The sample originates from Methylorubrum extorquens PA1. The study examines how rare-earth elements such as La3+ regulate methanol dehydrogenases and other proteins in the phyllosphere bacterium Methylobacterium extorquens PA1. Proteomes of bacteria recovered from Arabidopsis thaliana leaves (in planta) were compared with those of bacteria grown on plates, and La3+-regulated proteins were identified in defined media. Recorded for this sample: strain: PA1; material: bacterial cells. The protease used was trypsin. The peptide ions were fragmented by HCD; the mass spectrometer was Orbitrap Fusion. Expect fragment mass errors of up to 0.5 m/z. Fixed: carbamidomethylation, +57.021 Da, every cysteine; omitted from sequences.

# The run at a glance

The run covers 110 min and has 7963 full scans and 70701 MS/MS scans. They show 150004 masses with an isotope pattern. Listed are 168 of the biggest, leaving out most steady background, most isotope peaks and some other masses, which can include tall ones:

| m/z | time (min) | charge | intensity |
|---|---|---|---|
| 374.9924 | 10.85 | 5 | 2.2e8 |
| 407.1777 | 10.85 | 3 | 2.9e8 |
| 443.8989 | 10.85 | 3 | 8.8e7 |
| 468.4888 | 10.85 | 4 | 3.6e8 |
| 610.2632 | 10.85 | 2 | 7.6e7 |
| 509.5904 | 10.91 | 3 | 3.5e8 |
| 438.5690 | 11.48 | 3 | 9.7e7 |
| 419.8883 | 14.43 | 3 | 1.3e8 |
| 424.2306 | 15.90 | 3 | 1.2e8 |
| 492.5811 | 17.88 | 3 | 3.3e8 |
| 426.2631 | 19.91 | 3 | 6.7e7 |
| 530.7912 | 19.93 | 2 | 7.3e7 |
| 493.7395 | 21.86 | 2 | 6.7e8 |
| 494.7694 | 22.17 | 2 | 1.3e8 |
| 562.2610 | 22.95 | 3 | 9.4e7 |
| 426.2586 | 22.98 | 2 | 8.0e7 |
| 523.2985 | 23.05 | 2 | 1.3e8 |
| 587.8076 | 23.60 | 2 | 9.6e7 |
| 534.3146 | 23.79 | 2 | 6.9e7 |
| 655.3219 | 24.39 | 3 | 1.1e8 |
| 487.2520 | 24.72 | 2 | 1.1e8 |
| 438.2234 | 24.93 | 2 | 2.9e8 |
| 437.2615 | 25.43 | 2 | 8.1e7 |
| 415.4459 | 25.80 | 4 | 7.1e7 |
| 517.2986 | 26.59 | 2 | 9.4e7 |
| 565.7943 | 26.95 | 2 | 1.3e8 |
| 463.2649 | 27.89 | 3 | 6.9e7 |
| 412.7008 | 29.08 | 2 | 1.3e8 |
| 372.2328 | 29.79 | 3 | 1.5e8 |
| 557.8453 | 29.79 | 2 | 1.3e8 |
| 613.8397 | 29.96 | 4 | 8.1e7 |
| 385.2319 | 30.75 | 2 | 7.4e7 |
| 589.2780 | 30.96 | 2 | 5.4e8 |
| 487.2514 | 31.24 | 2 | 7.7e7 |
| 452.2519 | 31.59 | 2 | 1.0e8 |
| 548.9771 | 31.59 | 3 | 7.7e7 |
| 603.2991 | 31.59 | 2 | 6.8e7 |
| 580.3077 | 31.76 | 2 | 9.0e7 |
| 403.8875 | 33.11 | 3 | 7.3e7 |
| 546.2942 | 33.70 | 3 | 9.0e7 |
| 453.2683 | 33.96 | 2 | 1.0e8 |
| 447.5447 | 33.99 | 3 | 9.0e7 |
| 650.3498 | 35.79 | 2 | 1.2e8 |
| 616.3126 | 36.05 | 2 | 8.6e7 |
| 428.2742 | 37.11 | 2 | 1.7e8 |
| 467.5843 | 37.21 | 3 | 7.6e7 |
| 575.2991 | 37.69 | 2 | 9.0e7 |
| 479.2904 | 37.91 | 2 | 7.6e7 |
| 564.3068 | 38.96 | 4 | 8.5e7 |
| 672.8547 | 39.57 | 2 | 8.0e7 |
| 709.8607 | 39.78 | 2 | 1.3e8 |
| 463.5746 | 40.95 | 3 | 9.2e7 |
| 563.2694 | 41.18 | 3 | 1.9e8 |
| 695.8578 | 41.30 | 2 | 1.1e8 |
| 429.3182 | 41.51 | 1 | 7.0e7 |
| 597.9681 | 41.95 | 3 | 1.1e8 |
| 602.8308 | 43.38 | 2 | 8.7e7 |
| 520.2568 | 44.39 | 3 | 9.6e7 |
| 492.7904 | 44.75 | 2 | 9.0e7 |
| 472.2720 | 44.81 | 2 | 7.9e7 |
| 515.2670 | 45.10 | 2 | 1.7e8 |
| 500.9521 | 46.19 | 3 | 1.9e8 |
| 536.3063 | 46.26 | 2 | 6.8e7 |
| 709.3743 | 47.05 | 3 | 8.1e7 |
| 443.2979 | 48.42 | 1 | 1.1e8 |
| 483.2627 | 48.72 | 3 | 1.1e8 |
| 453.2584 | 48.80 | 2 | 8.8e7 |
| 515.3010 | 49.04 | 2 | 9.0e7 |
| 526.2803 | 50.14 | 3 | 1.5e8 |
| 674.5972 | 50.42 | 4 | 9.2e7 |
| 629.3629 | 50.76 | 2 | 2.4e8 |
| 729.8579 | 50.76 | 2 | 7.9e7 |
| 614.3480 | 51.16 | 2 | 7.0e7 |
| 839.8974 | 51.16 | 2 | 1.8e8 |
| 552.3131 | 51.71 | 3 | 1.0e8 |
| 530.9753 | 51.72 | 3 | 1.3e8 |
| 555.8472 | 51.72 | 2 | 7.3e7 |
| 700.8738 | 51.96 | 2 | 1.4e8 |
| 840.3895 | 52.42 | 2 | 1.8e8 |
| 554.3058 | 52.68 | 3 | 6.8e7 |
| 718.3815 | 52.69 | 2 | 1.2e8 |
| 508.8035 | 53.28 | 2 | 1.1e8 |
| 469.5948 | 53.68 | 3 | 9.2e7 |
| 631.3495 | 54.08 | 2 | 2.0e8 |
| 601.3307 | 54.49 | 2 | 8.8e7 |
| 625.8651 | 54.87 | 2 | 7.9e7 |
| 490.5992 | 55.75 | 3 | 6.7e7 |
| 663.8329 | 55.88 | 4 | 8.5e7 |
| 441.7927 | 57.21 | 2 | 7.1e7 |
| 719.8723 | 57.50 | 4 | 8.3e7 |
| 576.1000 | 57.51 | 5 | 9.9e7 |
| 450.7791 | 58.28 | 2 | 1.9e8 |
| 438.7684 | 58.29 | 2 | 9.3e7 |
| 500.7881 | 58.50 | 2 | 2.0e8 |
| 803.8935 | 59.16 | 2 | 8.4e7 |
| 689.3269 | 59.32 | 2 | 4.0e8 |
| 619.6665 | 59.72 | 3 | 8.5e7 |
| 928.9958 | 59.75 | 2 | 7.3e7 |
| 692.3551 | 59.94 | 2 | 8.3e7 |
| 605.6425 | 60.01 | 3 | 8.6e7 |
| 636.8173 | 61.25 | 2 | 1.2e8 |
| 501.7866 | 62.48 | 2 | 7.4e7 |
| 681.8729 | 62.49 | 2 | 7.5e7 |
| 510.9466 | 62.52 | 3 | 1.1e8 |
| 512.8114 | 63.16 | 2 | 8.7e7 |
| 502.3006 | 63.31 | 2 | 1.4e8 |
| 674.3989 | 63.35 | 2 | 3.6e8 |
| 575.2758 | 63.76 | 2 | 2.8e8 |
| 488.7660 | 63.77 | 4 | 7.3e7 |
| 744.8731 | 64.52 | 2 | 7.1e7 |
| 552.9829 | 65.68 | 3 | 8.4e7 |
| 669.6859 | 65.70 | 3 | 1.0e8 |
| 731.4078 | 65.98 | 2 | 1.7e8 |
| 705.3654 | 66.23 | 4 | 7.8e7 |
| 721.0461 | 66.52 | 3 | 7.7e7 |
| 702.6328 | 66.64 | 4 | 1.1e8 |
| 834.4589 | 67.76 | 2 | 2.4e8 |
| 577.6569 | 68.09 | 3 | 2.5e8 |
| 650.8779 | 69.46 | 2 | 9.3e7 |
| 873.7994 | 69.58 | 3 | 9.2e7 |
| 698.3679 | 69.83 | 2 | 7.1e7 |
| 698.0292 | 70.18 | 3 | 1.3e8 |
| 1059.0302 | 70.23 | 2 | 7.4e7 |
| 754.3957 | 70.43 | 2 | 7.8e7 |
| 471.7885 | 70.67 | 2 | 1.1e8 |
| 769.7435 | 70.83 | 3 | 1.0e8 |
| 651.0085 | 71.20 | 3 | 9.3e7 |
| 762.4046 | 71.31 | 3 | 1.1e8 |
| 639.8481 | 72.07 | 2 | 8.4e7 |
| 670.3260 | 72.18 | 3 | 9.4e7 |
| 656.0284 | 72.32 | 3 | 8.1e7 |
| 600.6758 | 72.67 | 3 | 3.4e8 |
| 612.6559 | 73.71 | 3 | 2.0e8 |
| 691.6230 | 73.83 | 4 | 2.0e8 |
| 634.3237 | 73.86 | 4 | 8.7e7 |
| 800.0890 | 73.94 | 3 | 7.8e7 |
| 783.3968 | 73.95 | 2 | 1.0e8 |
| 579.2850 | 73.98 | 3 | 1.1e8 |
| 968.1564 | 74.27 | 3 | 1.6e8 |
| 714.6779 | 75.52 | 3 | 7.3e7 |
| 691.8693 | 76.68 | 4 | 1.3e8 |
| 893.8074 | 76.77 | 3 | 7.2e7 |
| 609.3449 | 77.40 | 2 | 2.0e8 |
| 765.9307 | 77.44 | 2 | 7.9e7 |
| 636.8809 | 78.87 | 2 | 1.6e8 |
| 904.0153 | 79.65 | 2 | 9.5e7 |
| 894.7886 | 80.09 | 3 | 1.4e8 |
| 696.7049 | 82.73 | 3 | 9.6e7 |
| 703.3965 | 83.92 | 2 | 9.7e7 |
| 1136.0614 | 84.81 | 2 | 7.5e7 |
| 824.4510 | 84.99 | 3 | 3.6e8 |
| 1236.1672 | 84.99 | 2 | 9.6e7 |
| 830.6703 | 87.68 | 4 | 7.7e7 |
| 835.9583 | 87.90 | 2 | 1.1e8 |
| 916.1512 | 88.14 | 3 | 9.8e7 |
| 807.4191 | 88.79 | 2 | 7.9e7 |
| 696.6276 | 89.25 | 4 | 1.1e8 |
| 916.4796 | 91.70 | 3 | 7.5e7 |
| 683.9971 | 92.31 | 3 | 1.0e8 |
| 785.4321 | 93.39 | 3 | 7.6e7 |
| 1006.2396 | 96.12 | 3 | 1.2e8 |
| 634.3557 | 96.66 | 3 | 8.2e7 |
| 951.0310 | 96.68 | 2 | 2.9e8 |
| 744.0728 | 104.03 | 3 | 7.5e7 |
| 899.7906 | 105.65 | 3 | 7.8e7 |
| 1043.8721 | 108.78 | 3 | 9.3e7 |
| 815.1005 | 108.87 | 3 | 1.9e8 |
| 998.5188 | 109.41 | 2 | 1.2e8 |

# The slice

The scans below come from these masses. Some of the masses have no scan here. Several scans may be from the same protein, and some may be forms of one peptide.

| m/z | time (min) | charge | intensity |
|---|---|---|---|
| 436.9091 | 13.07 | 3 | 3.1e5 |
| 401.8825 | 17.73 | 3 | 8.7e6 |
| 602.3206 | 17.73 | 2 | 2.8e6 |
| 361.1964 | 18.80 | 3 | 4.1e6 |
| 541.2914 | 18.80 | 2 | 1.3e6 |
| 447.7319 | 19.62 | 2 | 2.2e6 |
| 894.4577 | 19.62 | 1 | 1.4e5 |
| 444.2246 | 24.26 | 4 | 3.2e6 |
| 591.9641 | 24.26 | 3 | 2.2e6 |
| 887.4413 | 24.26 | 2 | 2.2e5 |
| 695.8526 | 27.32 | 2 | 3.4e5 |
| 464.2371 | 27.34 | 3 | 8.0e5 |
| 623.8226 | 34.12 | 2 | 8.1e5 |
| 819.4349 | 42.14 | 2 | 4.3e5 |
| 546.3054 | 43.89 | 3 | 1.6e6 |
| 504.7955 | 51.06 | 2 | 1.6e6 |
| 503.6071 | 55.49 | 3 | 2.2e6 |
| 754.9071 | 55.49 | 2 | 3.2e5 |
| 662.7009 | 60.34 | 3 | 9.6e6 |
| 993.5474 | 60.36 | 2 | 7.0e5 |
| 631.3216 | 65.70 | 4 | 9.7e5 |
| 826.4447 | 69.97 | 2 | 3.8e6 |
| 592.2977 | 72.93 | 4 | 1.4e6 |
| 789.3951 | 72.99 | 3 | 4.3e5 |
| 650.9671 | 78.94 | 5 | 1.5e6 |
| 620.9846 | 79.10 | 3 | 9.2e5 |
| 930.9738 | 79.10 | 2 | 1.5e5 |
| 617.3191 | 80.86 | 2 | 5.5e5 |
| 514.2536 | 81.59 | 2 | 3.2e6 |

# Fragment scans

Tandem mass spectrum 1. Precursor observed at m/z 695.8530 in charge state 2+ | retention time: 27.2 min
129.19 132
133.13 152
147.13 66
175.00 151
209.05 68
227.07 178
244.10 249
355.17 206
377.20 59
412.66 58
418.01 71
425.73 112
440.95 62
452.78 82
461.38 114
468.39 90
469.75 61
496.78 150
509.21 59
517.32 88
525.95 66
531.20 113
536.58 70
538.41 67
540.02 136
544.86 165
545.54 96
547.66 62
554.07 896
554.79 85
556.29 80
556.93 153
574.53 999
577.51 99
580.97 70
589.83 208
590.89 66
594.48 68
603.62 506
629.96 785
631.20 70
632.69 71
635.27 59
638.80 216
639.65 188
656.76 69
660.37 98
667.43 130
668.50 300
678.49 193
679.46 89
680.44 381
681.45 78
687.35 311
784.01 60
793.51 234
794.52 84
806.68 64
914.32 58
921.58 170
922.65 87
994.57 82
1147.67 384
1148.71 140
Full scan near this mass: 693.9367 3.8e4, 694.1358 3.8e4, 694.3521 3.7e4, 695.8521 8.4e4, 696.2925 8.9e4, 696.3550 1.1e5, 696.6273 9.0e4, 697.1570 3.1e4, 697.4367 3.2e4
Call: DQPEKIYVQDR
Confidence: 99%
Source protein: Sulfite reductase [NADPH] flavoprotein alpha-component (Mchl_2512, B7L0Y3, Methylorubrum extorquens)
Annotation:
227.07	b2-17
244.10	b2
461.38	y7^2
517.32	y4
525.95	y8^2
574.53	y9^2
680.44	y5
681.45	y5+i
793.51	y6
794.52	y6+i
921.58	y7
922.65	y7+i
1147.67	y9
1148.71	y9+i

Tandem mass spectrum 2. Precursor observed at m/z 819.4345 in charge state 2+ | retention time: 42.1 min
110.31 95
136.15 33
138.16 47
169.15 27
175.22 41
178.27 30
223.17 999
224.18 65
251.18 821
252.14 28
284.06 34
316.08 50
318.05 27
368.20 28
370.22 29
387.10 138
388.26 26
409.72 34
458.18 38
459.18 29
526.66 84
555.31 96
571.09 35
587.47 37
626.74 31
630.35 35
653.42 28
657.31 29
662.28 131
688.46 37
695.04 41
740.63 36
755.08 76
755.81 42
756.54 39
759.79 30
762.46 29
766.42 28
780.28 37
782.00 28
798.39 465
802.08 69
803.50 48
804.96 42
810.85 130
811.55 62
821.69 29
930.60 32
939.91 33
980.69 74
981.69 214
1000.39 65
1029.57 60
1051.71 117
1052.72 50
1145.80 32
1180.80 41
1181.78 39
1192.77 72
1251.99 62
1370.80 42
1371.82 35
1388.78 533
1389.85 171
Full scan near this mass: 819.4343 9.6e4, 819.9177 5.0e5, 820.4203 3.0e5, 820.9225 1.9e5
Call: unassigned

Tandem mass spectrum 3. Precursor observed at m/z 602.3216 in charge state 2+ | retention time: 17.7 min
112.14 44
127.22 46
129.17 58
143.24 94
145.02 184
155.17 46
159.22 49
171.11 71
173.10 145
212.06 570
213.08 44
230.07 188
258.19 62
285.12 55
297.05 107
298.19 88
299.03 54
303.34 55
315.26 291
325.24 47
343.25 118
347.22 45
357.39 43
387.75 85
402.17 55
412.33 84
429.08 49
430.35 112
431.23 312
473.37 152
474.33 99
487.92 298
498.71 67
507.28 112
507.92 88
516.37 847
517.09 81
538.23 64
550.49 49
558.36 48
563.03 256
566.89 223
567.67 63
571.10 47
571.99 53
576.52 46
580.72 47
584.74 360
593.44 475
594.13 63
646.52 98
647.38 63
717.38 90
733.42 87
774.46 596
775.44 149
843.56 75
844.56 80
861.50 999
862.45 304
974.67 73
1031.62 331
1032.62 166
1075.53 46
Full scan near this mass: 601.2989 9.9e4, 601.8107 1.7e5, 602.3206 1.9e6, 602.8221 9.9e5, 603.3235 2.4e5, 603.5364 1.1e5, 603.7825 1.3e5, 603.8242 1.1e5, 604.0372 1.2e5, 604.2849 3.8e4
Call: ATGLSGDEGLRK
Confidence: 99%
Source protein: Sulfite reductase [NADPH] flavoprotein alpha-component (Mchl_2512, B7L0Y3, Methylorubrum extorquens)
Annotation:
129.17	y1-18
145.02	a2
155.17	b2-18
173.10	b2
212.06	b3-18
230.07	b3
303.34	y2
315.26	a4
325.24	b4-18
343.25	b4
387.75	y7^2
412.33	b5-18
430.35	b5
431.23	y8^2
473.37	y4
487.92	y9^2
507.28	y10-18^2
516.37	y10^2
566.89	y11^2
593.44	precursor-18^2
717.38	y6
774.46	y7
775.44	y7+i
843.56	y8-18
861.50	y8
862.45	y8+i
974.67	y9
1031.62	y10
1032.62	y10+i

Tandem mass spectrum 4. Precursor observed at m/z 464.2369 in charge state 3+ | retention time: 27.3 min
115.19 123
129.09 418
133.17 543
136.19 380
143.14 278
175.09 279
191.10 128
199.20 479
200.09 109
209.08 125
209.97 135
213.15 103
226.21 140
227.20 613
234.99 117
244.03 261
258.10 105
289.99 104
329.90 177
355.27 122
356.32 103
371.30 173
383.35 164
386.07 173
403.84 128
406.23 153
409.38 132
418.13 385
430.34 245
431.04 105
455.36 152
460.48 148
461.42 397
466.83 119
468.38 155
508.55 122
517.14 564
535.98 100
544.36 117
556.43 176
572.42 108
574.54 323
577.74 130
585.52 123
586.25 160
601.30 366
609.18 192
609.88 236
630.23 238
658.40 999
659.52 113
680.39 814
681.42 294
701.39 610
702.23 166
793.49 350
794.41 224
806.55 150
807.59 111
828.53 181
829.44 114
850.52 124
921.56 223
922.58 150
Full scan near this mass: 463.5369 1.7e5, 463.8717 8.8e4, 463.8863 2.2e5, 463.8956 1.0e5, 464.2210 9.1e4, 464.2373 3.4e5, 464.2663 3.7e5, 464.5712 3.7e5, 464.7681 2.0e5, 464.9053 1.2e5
Same neutral mass as scan 1, in a different charge state and at about the same time. The peaks in common include that scan's b2, y4, y5, y6, y7, y7^2 and y9^2.
Call: DQPEKIYVQDR
Confidence: 99%
Source protein: Sulfite reductase [NADPH] flavoprotein alpha-component (Mchl_2512, B7L0Y3, Methylorubrum extorquens)
Annotation:
136.19	imm(Y)
175.09	y1
244.03	b2
289.99	y2
418.13	y3
461.42	y7^2
517.14	y4
574.54	y9^2
680.39	y5
681.42	y5+i
793.49	y6
794.41	y6+i
921.56	y7
922.58	y7+i

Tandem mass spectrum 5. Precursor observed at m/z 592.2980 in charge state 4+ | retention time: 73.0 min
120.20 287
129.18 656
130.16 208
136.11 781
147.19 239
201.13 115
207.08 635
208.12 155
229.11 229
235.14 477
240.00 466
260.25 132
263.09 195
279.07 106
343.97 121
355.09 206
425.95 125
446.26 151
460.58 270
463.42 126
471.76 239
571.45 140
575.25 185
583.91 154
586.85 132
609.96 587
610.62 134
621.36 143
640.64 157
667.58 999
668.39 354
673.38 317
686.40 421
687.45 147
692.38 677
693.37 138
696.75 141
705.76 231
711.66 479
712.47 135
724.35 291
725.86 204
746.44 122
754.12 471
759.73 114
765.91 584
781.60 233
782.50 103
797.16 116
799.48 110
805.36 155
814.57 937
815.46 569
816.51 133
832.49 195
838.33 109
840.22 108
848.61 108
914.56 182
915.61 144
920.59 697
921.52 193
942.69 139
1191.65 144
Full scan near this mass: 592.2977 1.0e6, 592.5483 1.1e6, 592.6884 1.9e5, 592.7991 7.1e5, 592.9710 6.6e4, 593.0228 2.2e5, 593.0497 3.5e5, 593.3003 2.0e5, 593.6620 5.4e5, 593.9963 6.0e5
Call: AYDRADLDLDFEKPAAEWIK
Confidence: 99%
Source protein: Sulfite reductase [NADPH] flavoprotein alpha-component (Mchl_2512, B7L0Y3, Methylorubrum extorquens)
Annotation:
120.20	imm(F)
129.18	y1-18
136.11	imm(Y)
147.19	y1
207.08	a2
235.14	b2
260.25	y2
446.26	y3
575.25	y4 or b10^2
609.96	y10^2
621.36	y16^3
667.58	y11^2
673.38	y17^3
692.38	b6
693.37	b6+i
711.66	y18^3
765.91	y19^3
781.60	y13^2
805.36	b7
814.57	y7
815.46	y7+i
838.33	y14^2
920.59	b8
921.52	b8+i
942.69	y8

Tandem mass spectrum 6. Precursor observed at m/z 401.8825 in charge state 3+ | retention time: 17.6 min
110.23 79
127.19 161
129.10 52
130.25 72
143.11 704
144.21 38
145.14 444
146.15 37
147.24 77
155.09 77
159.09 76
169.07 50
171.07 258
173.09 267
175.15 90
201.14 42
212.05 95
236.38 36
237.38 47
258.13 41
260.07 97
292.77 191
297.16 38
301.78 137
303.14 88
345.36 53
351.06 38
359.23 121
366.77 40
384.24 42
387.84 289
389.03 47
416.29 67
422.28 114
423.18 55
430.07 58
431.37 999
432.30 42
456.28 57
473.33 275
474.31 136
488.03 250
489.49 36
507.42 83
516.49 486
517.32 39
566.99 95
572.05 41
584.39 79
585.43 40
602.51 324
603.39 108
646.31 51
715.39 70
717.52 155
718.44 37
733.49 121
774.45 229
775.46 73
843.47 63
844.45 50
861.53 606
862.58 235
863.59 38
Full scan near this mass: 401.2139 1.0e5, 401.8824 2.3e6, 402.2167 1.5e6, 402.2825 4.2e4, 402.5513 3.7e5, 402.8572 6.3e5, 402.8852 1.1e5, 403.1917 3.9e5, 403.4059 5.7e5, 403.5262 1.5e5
The same neutral mass as scan 3, in a different charge state and at about the same time. Recurring here: that scan's y6, y7, y7^2, y8, y8^2, y9^2, y10^2 and y11^2.
Call: ATGLSGDEGLRK
Confidence: 99%
Source protein: Sulfite reductase [NADPH] flavoprotein alpha-component (Mchl_2512, B7L0Y3, Methylorubrum extorquens)
Annotation:
145.14	a2
147.24	y1
173.09	b2
212.05	b3-18
301.78	b7^2 or y5^2
303.14	y2
359.23	y6^2
387.84	y7^2
416.29	y3
422.28	y8-18^2
431.37	y8^2
473.33	y4
488.03	y9^2
507.42	y10-18^2
516.49	y10^2
566.99	y11^2
602.51	y5
603.39	y5+i
717.52	y6
718.44	y6+i
774.45	y7
775.46	y7+i
861.53	y8
862.58	y8+i

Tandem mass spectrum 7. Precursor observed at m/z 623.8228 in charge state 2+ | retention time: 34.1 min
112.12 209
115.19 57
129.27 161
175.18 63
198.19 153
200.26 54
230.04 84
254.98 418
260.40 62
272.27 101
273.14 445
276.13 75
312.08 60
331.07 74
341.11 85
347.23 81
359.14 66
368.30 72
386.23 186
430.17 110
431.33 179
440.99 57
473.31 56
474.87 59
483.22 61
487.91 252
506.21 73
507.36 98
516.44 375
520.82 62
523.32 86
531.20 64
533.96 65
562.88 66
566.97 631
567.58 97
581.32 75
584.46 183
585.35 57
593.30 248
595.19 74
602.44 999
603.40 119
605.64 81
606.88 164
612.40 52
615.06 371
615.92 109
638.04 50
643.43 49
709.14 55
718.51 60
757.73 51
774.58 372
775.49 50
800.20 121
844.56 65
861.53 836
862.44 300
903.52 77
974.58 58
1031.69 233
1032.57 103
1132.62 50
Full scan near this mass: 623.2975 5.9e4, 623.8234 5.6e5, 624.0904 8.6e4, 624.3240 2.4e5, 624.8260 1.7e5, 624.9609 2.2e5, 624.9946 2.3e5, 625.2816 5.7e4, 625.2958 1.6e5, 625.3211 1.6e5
Compared with scan 3, the neutral mass is about 43.00 Da heavier. Shared peaks include that scan's y7, y8, y8^2, y9, y9^2, y10, y10^2 and y11^2. Moved by the same mass: scan 3's b3 to 273.14, b4 to 386.23.
Call: [Carbamyl]-ATGLSGDEGLRK
Confidence: 90%
Source protein: Sulfite reductase [NADPH] flavoprotein alpha-component (Mchl_2512, B7L0Y3, Methylorubrum extorquens)
Annotation:
115.19	b1
129.27	y1-18
198.19	b2-18
273.14	b3
368.30	b4-18
386.23	b4
431.33	y8^2
487.91	y9^2
507.36	y10-18^2
516.44	y10^2
566.97	y11^2
584.46	y5-18
602.44	y5
603.40	y5+i
615.06	precursor-18^2
774.58	y7
775.49	y7+i
844.56	y8-17
861.53	y8
862.44	y8+i
974.58	y9
1031.69	y10
1032.57	y10+i
1132.62	y11

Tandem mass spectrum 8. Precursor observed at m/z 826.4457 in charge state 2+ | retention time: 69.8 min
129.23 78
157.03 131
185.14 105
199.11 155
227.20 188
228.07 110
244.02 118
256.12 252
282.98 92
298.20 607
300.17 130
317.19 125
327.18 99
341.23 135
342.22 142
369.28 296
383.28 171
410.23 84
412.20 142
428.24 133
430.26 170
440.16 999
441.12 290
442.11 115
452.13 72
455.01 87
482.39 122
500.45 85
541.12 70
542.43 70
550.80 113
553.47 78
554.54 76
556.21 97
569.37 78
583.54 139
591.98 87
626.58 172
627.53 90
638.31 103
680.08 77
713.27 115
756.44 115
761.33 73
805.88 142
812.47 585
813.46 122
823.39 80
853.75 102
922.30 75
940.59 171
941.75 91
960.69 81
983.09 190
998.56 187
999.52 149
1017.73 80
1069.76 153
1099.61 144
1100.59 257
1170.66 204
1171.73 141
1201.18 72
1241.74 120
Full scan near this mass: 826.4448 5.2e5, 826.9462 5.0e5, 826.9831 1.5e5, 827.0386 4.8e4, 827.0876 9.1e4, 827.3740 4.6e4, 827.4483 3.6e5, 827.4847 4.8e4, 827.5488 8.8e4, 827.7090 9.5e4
Call: LIAIAATWGEGEPPAR
Confidence: 99%
Source protein: Sulfite reductase [NADPH] flavoprotein alpha-component (Mchl_2512, B7L0Y3, Methylorubrum extorquens)
Annotation:
227.20	b2
298.20	b3
383.28	a4
440.16	y4
441.12	y4+i
482.39	b5
553.47	b6
569.37	y5
626.58	a7 or y6
812.47	y8
813.46	y8+i
998.56	y9
999.52	y9+i
1099.61	y10
1170.66	y11
1171.73	y11+i
1241.74	y12

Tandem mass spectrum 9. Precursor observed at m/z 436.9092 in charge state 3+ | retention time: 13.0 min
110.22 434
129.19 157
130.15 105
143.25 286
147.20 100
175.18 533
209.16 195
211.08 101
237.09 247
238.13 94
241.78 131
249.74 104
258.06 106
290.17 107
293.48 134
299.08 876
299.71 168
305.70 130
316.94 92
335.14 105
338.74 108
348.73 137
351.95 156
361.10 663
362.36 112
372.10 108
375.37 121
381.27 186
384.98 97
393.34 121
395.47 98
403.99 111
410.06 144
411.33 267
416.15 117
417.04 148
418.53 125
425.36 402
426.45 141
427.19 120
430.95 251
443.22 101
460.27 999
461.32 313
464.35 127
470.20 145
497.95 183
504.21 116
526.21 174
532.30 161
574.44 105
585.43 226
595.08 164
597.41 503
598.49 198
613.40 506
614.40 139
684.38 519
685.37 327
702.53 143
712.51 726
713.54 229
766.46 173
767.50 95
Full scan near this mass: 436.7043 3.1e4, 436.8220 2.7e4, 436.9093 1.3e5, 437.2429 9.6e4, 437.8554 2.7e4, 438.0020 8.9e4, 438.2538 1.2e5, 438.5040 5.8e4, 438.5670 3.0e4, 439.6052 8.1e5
Call: ARAGVASVHVADR
Confidence: 98%
Source protein: Sulfite reductase [NADPH] flavoprotein alpha-component (Mchl_2512, B7L0Y3, Methylorubrum extorquens)
Annotation:
110.22	imm(H)
175.18	y1
290.17	y2
299.08	b3
348.73	y6^2
361.10	y3
425.36	b9^2
460.27	y4
461.32	y4+i
526.21	b6
597.41	y5
598.49	y5+i
613.40	b7
614.40	b7+i
712.51	b8
713.54	b8+i

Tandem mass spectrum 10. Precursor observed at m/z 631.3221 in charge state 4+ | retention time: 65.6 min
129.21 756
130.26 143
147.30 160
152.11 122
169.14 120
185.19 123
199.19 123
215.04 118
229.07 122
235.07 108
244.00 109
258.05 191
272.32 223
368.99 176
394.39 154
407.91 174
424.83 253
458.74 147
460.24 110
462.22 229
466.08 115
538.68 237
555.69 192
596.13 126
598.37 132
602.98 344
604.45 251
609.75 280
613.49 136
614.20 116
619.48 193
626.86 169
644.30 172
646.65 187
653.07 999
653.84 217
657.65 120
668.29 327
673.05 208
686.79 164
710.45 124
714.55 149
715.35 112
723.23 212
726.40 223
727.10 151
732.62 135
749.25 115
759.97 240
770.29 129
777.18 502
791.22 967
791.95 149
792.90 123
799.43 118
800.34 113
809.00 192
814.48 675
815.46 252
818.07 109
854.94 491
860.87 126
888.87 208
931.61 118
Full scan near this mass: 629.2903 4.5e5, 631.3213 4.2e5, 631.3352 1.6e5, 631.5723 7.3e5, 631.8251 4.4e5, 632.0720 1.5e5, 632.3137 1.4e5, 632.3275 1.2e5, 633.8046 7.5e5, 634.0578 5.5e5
Compared with scan 5, this peptide measures about 156.10 Da heavier. Shared peaks include that scan's y1, y7 and y10^2.
Call: RAYDRADLDLDFEKPAAEWIK
Confidence: 99%
Source protein: Sulfite reductase [NADPH] flavoprotein alpha-component (Mchl_2512, B7L0Y3, Methylorubrum extorquens)
Annotation:
129.21	a1
147.30	y1
407.91	y7^2
424.83	b7^2
602.98	b15^3
609.75	y10^2
653.07	b11^2
726.40	b12^2
791.22	b13^2
814.48	y7
815.46	y7+i
854.94	b14^2

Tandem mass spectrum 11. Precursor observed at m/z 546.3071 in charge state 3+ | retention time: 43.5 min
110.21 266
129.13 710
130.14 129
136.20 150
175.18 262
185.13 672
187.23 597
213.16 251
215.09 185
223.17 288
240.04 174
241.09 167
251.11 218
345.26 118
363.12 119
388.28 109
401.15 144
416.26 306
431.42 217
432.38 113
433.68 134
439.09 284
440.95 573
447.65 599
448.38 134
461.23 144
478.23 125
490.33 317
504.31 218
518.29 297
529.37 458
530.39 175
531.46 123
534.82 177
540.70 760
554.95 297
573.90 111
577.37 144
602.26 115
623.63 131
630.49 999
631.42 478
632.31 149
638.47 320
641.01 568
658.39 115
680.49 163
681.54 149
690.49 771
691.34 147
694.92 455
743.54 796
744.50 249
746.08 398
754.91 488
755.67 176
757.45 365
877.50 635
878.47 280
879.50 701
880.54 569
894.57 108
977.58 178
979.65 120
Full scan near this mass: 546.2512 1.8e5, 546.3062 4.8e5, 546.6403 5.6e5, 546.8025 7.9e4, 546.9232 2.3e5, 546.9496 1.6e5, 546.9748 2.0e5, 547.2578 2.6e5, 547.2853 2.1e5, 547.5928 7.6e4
Call: KEVGDEVHLTIAAVR
Confidence: 99%
Source protein: Sulfite reductase [NADPH] flavoprotein alpha-component (Mchl_2512, B7L0Y3, Methylorubrum extorquens)
Annotation:
110.21	imm(H)
175.18	y1
345.26	y3
416.26	y4
440.95	y8^2
447.65	b8^2
490.33	y9^2
504.31	b9^2
529.37	y5
530.39	y5+i
540.70	precursor-18^3
554.95	b10^2 or y10^2
630.49	y6
631.42	y6+i
641.01	y12^2
658.39	b6
690.49	y13^2
743.54	y7
744.50	y7+i
754.91	y14^2
757.45	b7
894.57	b8
979.65	y9

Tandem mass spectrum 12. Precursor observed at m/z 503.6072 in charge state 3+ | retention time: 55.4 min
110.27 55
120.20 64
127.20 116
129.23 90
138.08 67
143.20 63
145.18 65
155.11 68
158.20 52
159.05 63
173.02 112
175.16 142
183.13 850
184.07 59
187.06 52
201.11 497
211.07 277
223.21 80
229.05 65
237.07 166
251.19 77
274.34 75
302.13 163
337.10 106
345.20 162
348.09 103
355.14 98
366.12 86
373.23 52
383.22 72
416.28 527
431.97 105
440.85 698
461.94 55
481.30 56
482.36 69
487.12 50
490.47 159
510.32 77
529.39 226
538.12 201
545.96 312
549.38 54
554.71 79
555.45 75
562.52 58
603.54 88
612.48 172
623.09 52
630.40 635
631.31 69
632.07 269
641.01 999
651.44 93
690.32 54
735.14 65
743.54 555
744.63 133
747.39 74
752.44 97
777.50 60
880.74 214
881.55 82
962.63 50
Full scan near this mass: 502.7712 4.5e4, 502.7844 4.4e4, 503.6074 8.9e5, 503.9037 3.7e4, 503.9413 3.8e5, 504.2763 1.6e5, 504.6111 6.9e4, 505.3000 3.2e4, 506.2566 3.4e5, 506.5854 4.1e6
Compared with scan 11, the neutral mass is about 128.10 Da lighter. Shared peaks include scan 11's y4, y5, y6, y7, y8^2, y9^2, y12^2 and y13^2.
Call: EVGDEVHLTIAAVR
Confidence: 99%
Source protein: Sulfite reductase [NADPH] flavoprotein alpha-component (Mchl_2512, B7L0Y3, Methylorubrum extorquens)
Annotation:
158.20	y1-17
175.16	y1
201.11	a2
211.07	b2-18
229.05	b2
274.34	y2
345.20	y3
373.23	a4
383.22	b4-18
416.28	y4
431.97	y8-18^2 or b8-17^2
440.85	y8^2
490.47	y9^2
529.39	y5
545.96	y10-18^2
603.54	y11-18^2
612.48	y11^2
630.40	y6
631.31	y6+i
632.07	y12-18^2
641.01	y12^2
690.32	y13^2
743.54	y7
744.63	y7+i

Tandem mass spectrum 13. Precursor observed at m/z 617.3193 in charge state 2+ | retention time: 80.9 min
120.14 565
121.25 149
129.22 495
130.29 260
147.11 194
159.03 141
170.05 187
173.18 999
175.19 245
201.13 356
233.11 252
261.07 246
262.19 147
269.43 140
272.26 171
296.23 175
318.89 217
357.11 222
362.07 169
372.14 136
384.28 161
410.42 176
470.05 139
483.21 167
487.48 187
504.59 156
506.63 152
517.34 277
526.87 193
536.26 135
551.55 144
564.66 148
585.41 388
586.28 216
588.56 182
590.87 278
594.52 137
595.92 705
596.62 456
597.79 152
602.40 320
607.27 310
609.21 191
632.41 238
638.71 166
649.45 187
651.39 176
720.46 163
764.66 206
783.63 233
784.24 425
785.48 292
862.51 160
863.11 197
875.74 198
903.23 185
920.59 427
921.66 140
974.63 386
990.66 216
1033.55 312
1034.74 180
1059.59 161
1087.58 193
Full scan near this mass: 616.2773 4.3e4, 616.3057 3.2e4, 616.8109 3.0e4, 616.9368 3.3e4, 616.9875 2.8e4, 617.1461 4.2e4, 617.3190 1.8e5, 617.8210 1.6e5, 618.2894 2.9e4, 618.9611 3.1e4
Call: no confident match

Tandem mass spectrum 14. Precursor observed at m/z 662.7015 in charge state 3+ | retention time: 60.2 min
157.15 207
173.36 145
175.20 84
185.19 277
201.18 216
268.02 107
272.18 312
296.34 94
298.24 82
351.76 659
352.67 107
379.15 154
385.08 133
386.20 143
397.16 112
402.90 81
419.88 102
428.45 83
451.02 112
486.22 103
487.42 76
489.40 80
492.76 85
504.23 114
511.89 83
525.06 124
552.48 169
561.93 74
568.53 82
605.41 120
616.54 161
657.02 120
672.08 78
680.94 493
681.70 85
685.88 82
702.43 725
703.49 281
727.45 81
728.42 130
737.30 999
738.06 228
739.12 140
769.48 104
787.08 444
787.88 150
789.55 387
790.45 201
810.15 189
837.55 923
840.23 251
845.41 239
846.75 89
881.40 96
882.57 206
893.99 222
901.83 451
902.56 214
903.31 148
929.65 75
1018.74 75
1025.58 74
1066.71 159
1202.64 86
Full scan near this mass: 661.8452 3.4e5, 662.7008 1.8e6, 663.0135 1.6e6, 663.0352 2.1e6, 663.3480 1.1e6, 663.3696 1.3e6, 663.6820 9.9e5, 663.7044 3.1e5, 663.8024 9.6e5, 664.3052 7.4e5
Call: ALLAERDITTLSPTTVER
Confidence: 99%
Source protein: Sulfite reductase [NADPH] flavoprotein alpha-component (Mchl_2512, B7L0Y3, Methylorubrum extorquens)
Annotation:
157.15	a2 or y1-18
175.20	y1
185.19	b2
298.24	b3
351.76	y6^2
504.23	y4
605.41	y5
657.02	precursor-18^3
702.43	y6
703.49	y6+i
769.48	b7
789.55	y7
790.45	y7+i
882.57	b8
901.83	y16^2
902.56	y8

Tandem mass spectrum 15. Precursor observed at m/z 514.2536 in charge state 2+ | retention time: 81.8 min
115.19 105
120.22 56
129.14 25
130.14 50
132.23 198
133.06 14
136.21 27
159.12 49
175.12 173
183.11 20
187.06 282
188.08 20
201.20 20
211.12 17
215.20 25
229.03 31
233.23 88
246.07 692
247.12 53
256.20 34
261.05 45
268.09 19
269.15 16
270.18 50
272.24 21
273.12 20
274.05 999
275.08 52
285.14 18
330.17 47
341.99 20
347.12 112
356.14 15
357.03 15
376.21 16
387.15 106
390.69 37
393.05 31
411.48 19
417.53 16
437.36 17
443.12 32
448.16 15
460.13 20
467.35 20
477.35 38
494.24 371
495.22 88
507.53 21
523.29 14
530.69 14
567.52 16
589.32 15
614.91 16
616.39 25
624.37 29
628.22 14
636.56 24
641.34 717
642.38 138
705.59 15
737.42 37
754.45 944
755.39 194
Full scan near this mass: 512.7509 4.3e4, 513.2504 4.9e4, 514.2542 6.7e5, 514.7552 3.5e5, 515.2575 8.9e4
Call: SWLFFGDR
Confidence: 99%
Source protein: Sulfite reductase [NADPH] flavoprotein alpha-component (Mchl_2512, B7L0Y3, Methylorubrum extorquens)
Annotation:
120.22	imm(F)
159.12	imm(W)
175.12	y1
246.07	a2
256.20	b2-18
274.05	b2
330.17	y3-17
347.12	y3
387.15	b3
494.24	y4
495.22	y4+i
624.37	y5-17
641.34	y5
642.38	y5+i
737.42	y6-17
754.45	y6
755.39	y6+i

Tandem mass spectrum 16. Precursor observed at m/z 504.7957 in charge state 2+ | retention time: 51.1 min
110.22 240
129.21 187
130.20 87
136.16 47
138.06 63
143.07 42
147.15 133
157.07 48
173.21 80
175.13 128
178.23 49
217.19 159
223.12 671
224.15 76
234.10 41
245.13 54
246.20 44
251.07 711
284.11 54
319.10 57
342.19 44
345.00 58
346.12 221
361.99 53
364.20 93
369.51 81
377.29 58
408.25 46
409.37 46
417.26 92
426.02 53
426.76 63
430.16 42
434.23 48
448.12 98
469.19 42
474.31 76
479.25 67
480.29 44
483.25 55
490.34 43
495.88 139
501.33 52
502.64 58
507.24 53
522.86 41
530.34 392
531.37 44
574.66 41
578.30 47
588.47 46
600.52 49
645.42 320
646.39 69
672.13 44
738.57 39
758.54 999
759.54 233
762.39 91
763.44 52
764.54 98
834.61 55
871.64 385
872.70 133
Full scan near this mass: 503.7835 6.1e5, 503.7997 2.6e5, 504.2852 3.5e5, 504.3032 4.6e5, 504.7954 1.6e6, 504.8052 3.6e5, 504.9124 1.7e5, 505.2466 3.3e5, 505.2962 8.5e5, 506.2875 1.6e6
Call: HLIDLIER
Confidence: 98%
Source protein: Sulfite reductase [NADPH] flavoprotein alpha-component (Mchl_2512, B7L0Y3, Methylorubrum extorquens)
Annotation:
157.07	y1-18
175.13	y1
223.12	a2
251.07	b2
346.12	b3-18
364.20	b3
417.26	y3
479.25	b4
495.88	precursor-18^2
530.34	y4
531.37	y4+i
645.42	y5
646.39	y5+i
758.54	y6
759.54	y6+i
834.61	b7
871.64	y7
872.70	y7+i

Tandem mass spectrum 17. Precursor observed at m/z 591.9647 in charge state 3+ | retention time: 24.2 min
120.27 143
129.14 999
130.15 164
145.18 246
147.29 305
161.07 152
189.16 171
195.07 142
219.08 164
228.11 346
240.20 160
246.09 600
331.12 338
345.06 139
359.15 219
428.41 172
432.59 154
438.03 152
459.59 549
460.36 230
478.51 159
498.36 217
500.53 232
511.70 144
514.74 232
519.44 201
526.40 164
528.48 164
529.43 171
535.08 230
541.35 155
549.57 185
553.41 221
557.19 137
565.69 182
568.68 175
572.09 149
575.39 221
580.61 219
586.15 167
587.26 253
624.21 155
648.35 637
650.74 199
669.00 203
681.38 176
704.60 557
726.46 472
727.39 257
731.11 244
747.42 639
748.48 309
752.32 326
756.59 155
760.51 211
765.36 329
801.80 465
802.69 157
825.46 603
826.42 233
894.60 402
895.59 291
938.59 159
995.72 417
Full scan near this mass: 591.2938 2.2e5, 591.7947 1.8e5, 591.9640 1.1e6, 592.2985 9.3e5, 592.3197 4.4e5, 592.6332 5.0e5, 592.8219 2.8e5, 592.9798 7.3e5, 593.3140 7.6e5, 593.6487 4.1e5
Call: ATGHADAQKFVESGEVK
Confidence: 99%
Source protein: Sulfite reductase [NADPH] flavoprotein alpha-component (Mchl_2512, B7L0Y3, Methylorubrum extorquens)
Annotation:
120.27	imm(F)
129.14	y1-18
145.18	a2
147.29	y1
228.11	y2-18
246.09	y2
511.70	y9^2
514.74	b10^2
519.44	y5
553.41	b6
586.15	precursor-18^3
624.21	b7
648.35	y6
669.00	y12^2
704.60	y13^2
747.42	y7
748.48	y7+i
752.32	b8
801.80	y15^2
894.60	y8
895.59	y8+i

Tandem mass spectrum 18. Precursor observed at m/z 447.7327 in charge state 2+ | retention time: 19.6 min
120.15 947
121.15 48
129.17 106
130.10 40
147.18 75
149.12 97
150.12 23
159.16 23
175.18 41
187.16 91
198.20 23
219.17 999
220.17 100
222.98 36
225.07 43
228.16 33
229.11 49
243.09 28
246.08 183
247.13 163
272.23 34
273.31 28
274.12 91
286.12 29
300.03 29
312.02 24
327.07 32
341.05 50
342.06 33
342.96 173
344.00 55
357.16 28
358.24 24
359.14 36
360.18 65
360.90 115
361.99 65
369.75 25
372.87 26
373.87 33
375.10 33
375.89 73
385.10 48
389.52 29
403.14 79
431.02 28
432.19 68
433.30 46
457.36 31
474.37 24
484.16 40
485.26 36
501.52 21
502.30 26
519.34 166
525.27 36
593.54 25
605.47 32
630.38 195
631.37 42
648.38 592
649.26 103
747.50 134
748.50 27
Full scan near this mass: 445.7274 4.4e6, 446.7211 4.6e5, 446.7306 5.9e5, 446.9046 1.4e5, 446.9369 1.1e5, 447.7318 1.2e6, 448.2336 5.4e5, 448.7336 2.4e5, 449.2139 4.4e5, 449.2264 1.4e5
Relative to scan 17, this peptide measures about 879.42 Da lighter. The peaks in common include that scan's y1, y2, y5, y6 and y7.
Call: FVESGEVK
Confidence: 99%
Source protein: Sulfite reductase [NADPH] flavoprotein alpha-component (Mchl_2512, B7L0Y3, Methylorubrum extorquens)
Annotation:
129.17	y1-18
147.18	y1
219.17	a2
228.16	y2-18
246.08	y2
357.16	y3-18
375.10	y3
432.19	y4
519.34	y5
630.38	y6-18
648.38	y6
747.50	y7

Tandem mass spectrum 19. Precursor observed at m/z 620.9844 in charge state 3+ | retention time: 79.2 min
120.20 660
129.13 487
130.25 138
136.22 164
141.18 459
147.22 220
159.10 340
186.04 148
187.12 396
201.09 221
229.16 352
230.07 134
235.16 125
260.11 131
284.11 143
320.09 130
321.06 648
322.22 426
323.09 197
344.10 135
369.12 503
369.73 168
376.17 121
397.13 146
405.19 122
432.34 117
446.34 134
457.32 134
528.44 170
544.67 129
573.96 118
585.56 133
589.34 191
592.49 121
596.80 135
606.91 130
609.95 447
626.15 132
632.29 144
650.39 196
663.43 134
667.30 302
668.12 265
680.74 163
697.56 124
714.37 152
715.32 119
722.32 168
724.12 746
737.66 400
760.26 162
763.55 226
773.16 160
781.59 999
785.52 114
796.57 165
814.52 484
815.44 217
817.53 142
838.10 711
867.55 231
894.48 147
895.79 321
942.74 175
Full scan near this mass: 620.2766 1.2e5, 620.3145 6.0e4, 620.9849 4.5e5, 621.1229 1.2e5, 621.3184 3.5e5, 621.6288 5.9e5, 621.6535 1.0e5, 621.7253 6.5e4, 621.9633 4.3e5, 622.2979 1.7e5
Compared with scan 5, this peptide measures about 505.23 Da lighter. Recurring here: scan 5's y2, y3, y7, y8, y10^2, y11^2, y13^2 and y14^2. Moved by the same mass: scan 5's b6 to 187.12 (b2 here).
Call: ADLDLDFEKPAAEWIK
Confidence: 99%
Source protein: Sulfite reductase [NADPH] flavoprotein alpha-component (Mchl_2512, B7L0Y3, Methylorubrum extorquens)
Annotation:
120.20	imm(F)
129.13	y1-18
147.22	y1
159.10	imm(W)
187.12	b2
260.11	y2
397.13	b4-18
446.34	y3
528.44	b5
609.95	y10^2
667.30	y11^2
724.12	y12^2
781.59	y13^2
796.57	y7-18
814.52	y7
815.44	y7+i
838.10	y14^2
895.79	y15^2
942.74	y8

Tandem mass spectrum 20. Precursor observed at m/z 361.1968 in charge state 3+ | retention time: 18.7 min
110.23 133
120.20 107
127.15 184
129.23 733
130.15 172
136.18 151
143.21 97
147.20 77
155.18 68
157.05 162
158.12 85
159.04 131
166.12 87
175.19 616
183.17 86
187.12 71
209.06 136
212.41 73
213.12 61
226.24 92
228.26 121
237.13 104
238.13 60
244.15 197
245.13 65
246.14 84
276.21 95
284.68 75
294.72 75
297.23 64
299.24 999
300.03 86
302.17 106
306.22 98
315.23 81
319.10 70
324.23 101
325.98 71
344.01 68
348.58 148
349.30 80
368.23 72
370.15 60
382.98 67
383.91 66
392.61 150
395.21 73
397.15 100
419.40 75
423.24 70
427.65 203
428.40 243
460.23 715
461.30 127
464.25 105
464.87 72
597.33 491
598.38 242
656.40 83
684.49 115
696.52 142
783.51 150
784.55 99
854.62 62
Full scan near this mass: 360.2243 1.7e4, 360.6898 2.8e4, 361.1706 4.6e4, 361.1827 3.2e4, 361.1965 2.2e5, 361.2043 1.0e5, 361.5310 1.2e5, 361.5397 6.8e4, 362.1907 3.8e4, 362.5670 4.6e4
Against scan 9, this peptide measures about 227.14 Da lighter. The peaks in common include that scan's y1, y4 and y5.
Call: AGVASVHVADR
Confidence: 99%
Source protein: Sulfite reductase [NADPH] flavoprotein alpha-component (Mchl_2512, B7L0Y3, Methylorubrum extorquens)
Annotation:
110.23	imm(H)
129.23	b2
175.19	y1
228.26	b3
299.24	b4 or y5^2
368.23	b5-18
392.61	y7^2
397.15	b9^2
460.23	y4
461.30	y4+i
597.33	y5
598.38	y5+i
696.52	y6
783.51	y7
854.62	y8

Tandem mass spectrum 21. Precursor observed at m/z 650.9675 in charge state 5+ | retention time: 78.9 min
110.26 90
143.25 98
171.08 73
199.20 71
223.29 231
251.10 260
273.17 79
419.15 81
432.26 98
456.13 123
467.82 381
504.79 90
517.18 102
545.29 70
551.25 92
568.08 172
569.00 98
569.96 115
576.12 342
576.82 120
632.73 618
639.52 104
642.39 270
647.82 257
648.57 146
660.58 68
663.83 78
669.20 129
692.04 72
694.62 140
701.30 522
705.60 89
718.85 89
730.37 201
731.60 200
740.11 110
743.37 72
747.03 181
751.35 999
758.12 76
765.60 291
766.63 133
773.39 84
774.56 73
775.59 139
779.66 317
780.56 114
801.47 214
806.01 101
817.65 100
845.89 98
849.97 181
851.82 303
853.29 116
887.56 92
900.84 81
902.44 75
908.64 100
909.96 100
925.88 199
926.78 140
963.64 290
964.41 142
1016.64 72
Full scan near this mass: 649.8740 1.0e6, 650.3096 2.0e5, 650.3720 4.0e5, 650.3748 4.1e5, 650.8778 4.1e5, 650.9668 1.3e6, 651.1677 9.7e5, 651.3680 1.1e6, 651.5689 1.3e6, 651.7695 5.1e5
Call: HLIDLIERFPTTLTAEHLNTVTRPLPPR
Confidence: 99%
Source protein: Sulfite reductase [NADPH] flavoprotein alpha-component (Mchl_2512, B7L0Y3, Methylorubrum extorquens)
Annotation:
223.29	a2
251.10	b2
551.25	b14^3
576.12	y10^2
632.73	y11^2
639.52	y17^3
701.30	b18^3 or y12^2
705.60	b6 or y19^3
718.85	b12^2
765.60	y13^2
775.59	b13^2
806.01	b21^3
851.82	y15^2
925.88	b16^2

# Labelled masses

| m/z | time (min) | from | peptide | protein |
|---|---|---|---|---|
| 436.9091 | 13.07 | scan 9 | ARAGVASVHVADR | Sulfite reductase [NADPH] flavoprotein alpha-component (B7L0Y3) |
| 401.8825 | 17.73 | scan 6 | ATGLSGDEGLRK | Sulfite reductase [NADPH] flavoprotein alpha-component (B7L0Y3) |
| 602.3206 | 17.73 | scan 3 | ATGLSGDEGLRK | Sulfite reductase [NADPH] flavoprotein alpha-component (B7L0Y3) |
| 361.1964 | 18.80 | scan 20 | AGVASVHVADR | Sulfite reductase [NADPH] flavoprotein alpha-component (B7L0Y3) |
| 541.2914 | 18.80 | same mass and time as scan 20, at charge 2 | AGVASVHVADR | Sulfite reductase [NADPH] flavoprotein alpha-component (B7L0Y3) |
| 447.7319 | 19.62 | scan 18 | FVESGEVK | Sulfite reductase [NADPH] flavoprotein alpha-component (B7L0Y3) |
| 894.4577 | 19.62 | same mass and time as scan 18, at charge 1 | FVESGEVK | Sulfite reductase [NADPH] flavoprotein alpha-component (B7L0Y3) |
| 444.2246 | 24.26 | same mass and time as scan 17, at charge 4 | ATGHADAQKFVESGEVK | Sulfite reductase [NADPH] flavoprotein alpha-component (B7L0Y3) |
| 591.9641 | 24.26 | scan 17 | ATGHADAQKFVESGEVK | Sulfite reductase [NADPH] flavoprotein alpha-component (B7L0Y3) |
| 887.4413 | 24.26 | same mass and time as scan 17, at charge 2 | ATGHADAQKFVESGEVK | Sulfite reductase [NADPH] flavoprotein alpha-component (B7L0Y3) |
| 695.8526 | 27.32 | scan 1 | DQPEKIYVQDR | Sulfite reductase [NADPH] flavoprotein alpha-component (B7L0Y3) |
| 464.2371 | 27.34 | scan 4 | DQPEKIYVQDR | Sulfite reductase [NADPH] flavoprotein alpha-component (B7L0Y3) |
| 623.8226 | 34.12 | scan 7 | [Carbamyl]-ATGLSGDEGLRK | Sulfite reductase [NADPH] flavoprotein alpha-component (B7L0Y3) |
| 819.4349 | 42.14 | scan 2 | not assigned | - |
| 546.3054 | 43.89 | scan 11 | KEVGDEVHLTIAAVR | Sulfite reductase [NADPH] flavoprotein alpha-component (B7L0Y3) |
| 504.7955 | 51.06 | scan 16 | HLIDLIER | Sulfite reductase [NADPH] flavoprotein alpha-component (B7L0Y3) |
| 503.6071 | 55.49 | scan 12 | EVGDEVHLTIAAVR | Sulfite reductase [NADPH] flavoprotein alpha-component (B7L0Y3) |
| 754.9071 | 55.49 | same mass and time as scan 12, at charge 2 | EVGDEVHLTIAAVR | Sulfite reductase [NADPH] flavoprotein alpha-component (B7L0Y3) |
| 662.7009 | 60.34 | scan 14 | ALLAERDITTLSPTTVER | Sulfite reductase [NADPH] flavoprotein alpha-component (B7L0Y3) |
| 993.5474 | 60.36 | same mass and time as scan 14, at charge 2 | ALLAERDITTLSPTTVER | Sulfite reductase [NADPH] flavoprotein alpha-component (B7L0Y3) |
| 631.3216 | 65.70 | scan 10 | RAYDRADLDLDFEKPAAEWIK | Sulfite reductase [NADPH] flavoprotein alpha-component (B7L0Y3) |
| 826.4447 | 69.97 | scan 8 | LIAIAATWGEGEPPAR | Sulfite reductase [NADPH] flavoprotein alpha-component (B7L0Y3) |
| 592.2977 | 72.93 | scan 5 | AYDRADLDLDFEKPAAEWIK | Sulfite reductase [NADPH] flavoprotein alpha-component (B7L0Y3) |
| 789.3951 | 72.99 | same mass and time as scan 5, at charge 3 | AYDRADLDLDFEKPAAEWIK | Sulfite reductase [NADPH] flavoprotein alpha-component (B7L0Y3) |
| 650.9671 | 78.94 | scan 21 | HLIDLIERFPTTLTAEHLNTVTRPLPPR | Sulfite reductase [NADPH] flavoprotein alpha-component (B7L0Y3) |
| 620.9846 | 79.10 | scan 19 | ADLDLDFEKPAAEWIK | Sulfite reductase [NADPH] flavoprotein alpha-component (B7L0Y3) |
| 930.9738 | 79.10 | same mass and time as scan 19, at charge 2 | ADLDLDFEKPAAEWIK | Sulfite reductase [NADPH] flavoprotein alpha-component (B7L0Y3) |
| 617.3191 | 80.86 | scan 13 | not assigned | - |
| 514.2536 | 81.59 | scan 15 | SWLFFGDR | Sulfite reductase [NADPH] flavoprotein alpha-component (B7L0Y3) |

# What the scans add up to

- Scans 1, 3, 4, 5, 6, 7, 8, 9, 10, 11, 12, 14, 15, 16, 17, 18, 19, 20 and 21: 16 peptides of Sulfite reductase [NADPH] flavoprotein alpha-component (Mchl_2512, B7L0Y3, Methylorubrum extorquens). These scans cover residues 119-134, 186-206, 299-328, 332-348, 355-382, 391-405, 412-424, 479-486 and 517-527 of its 595 residues.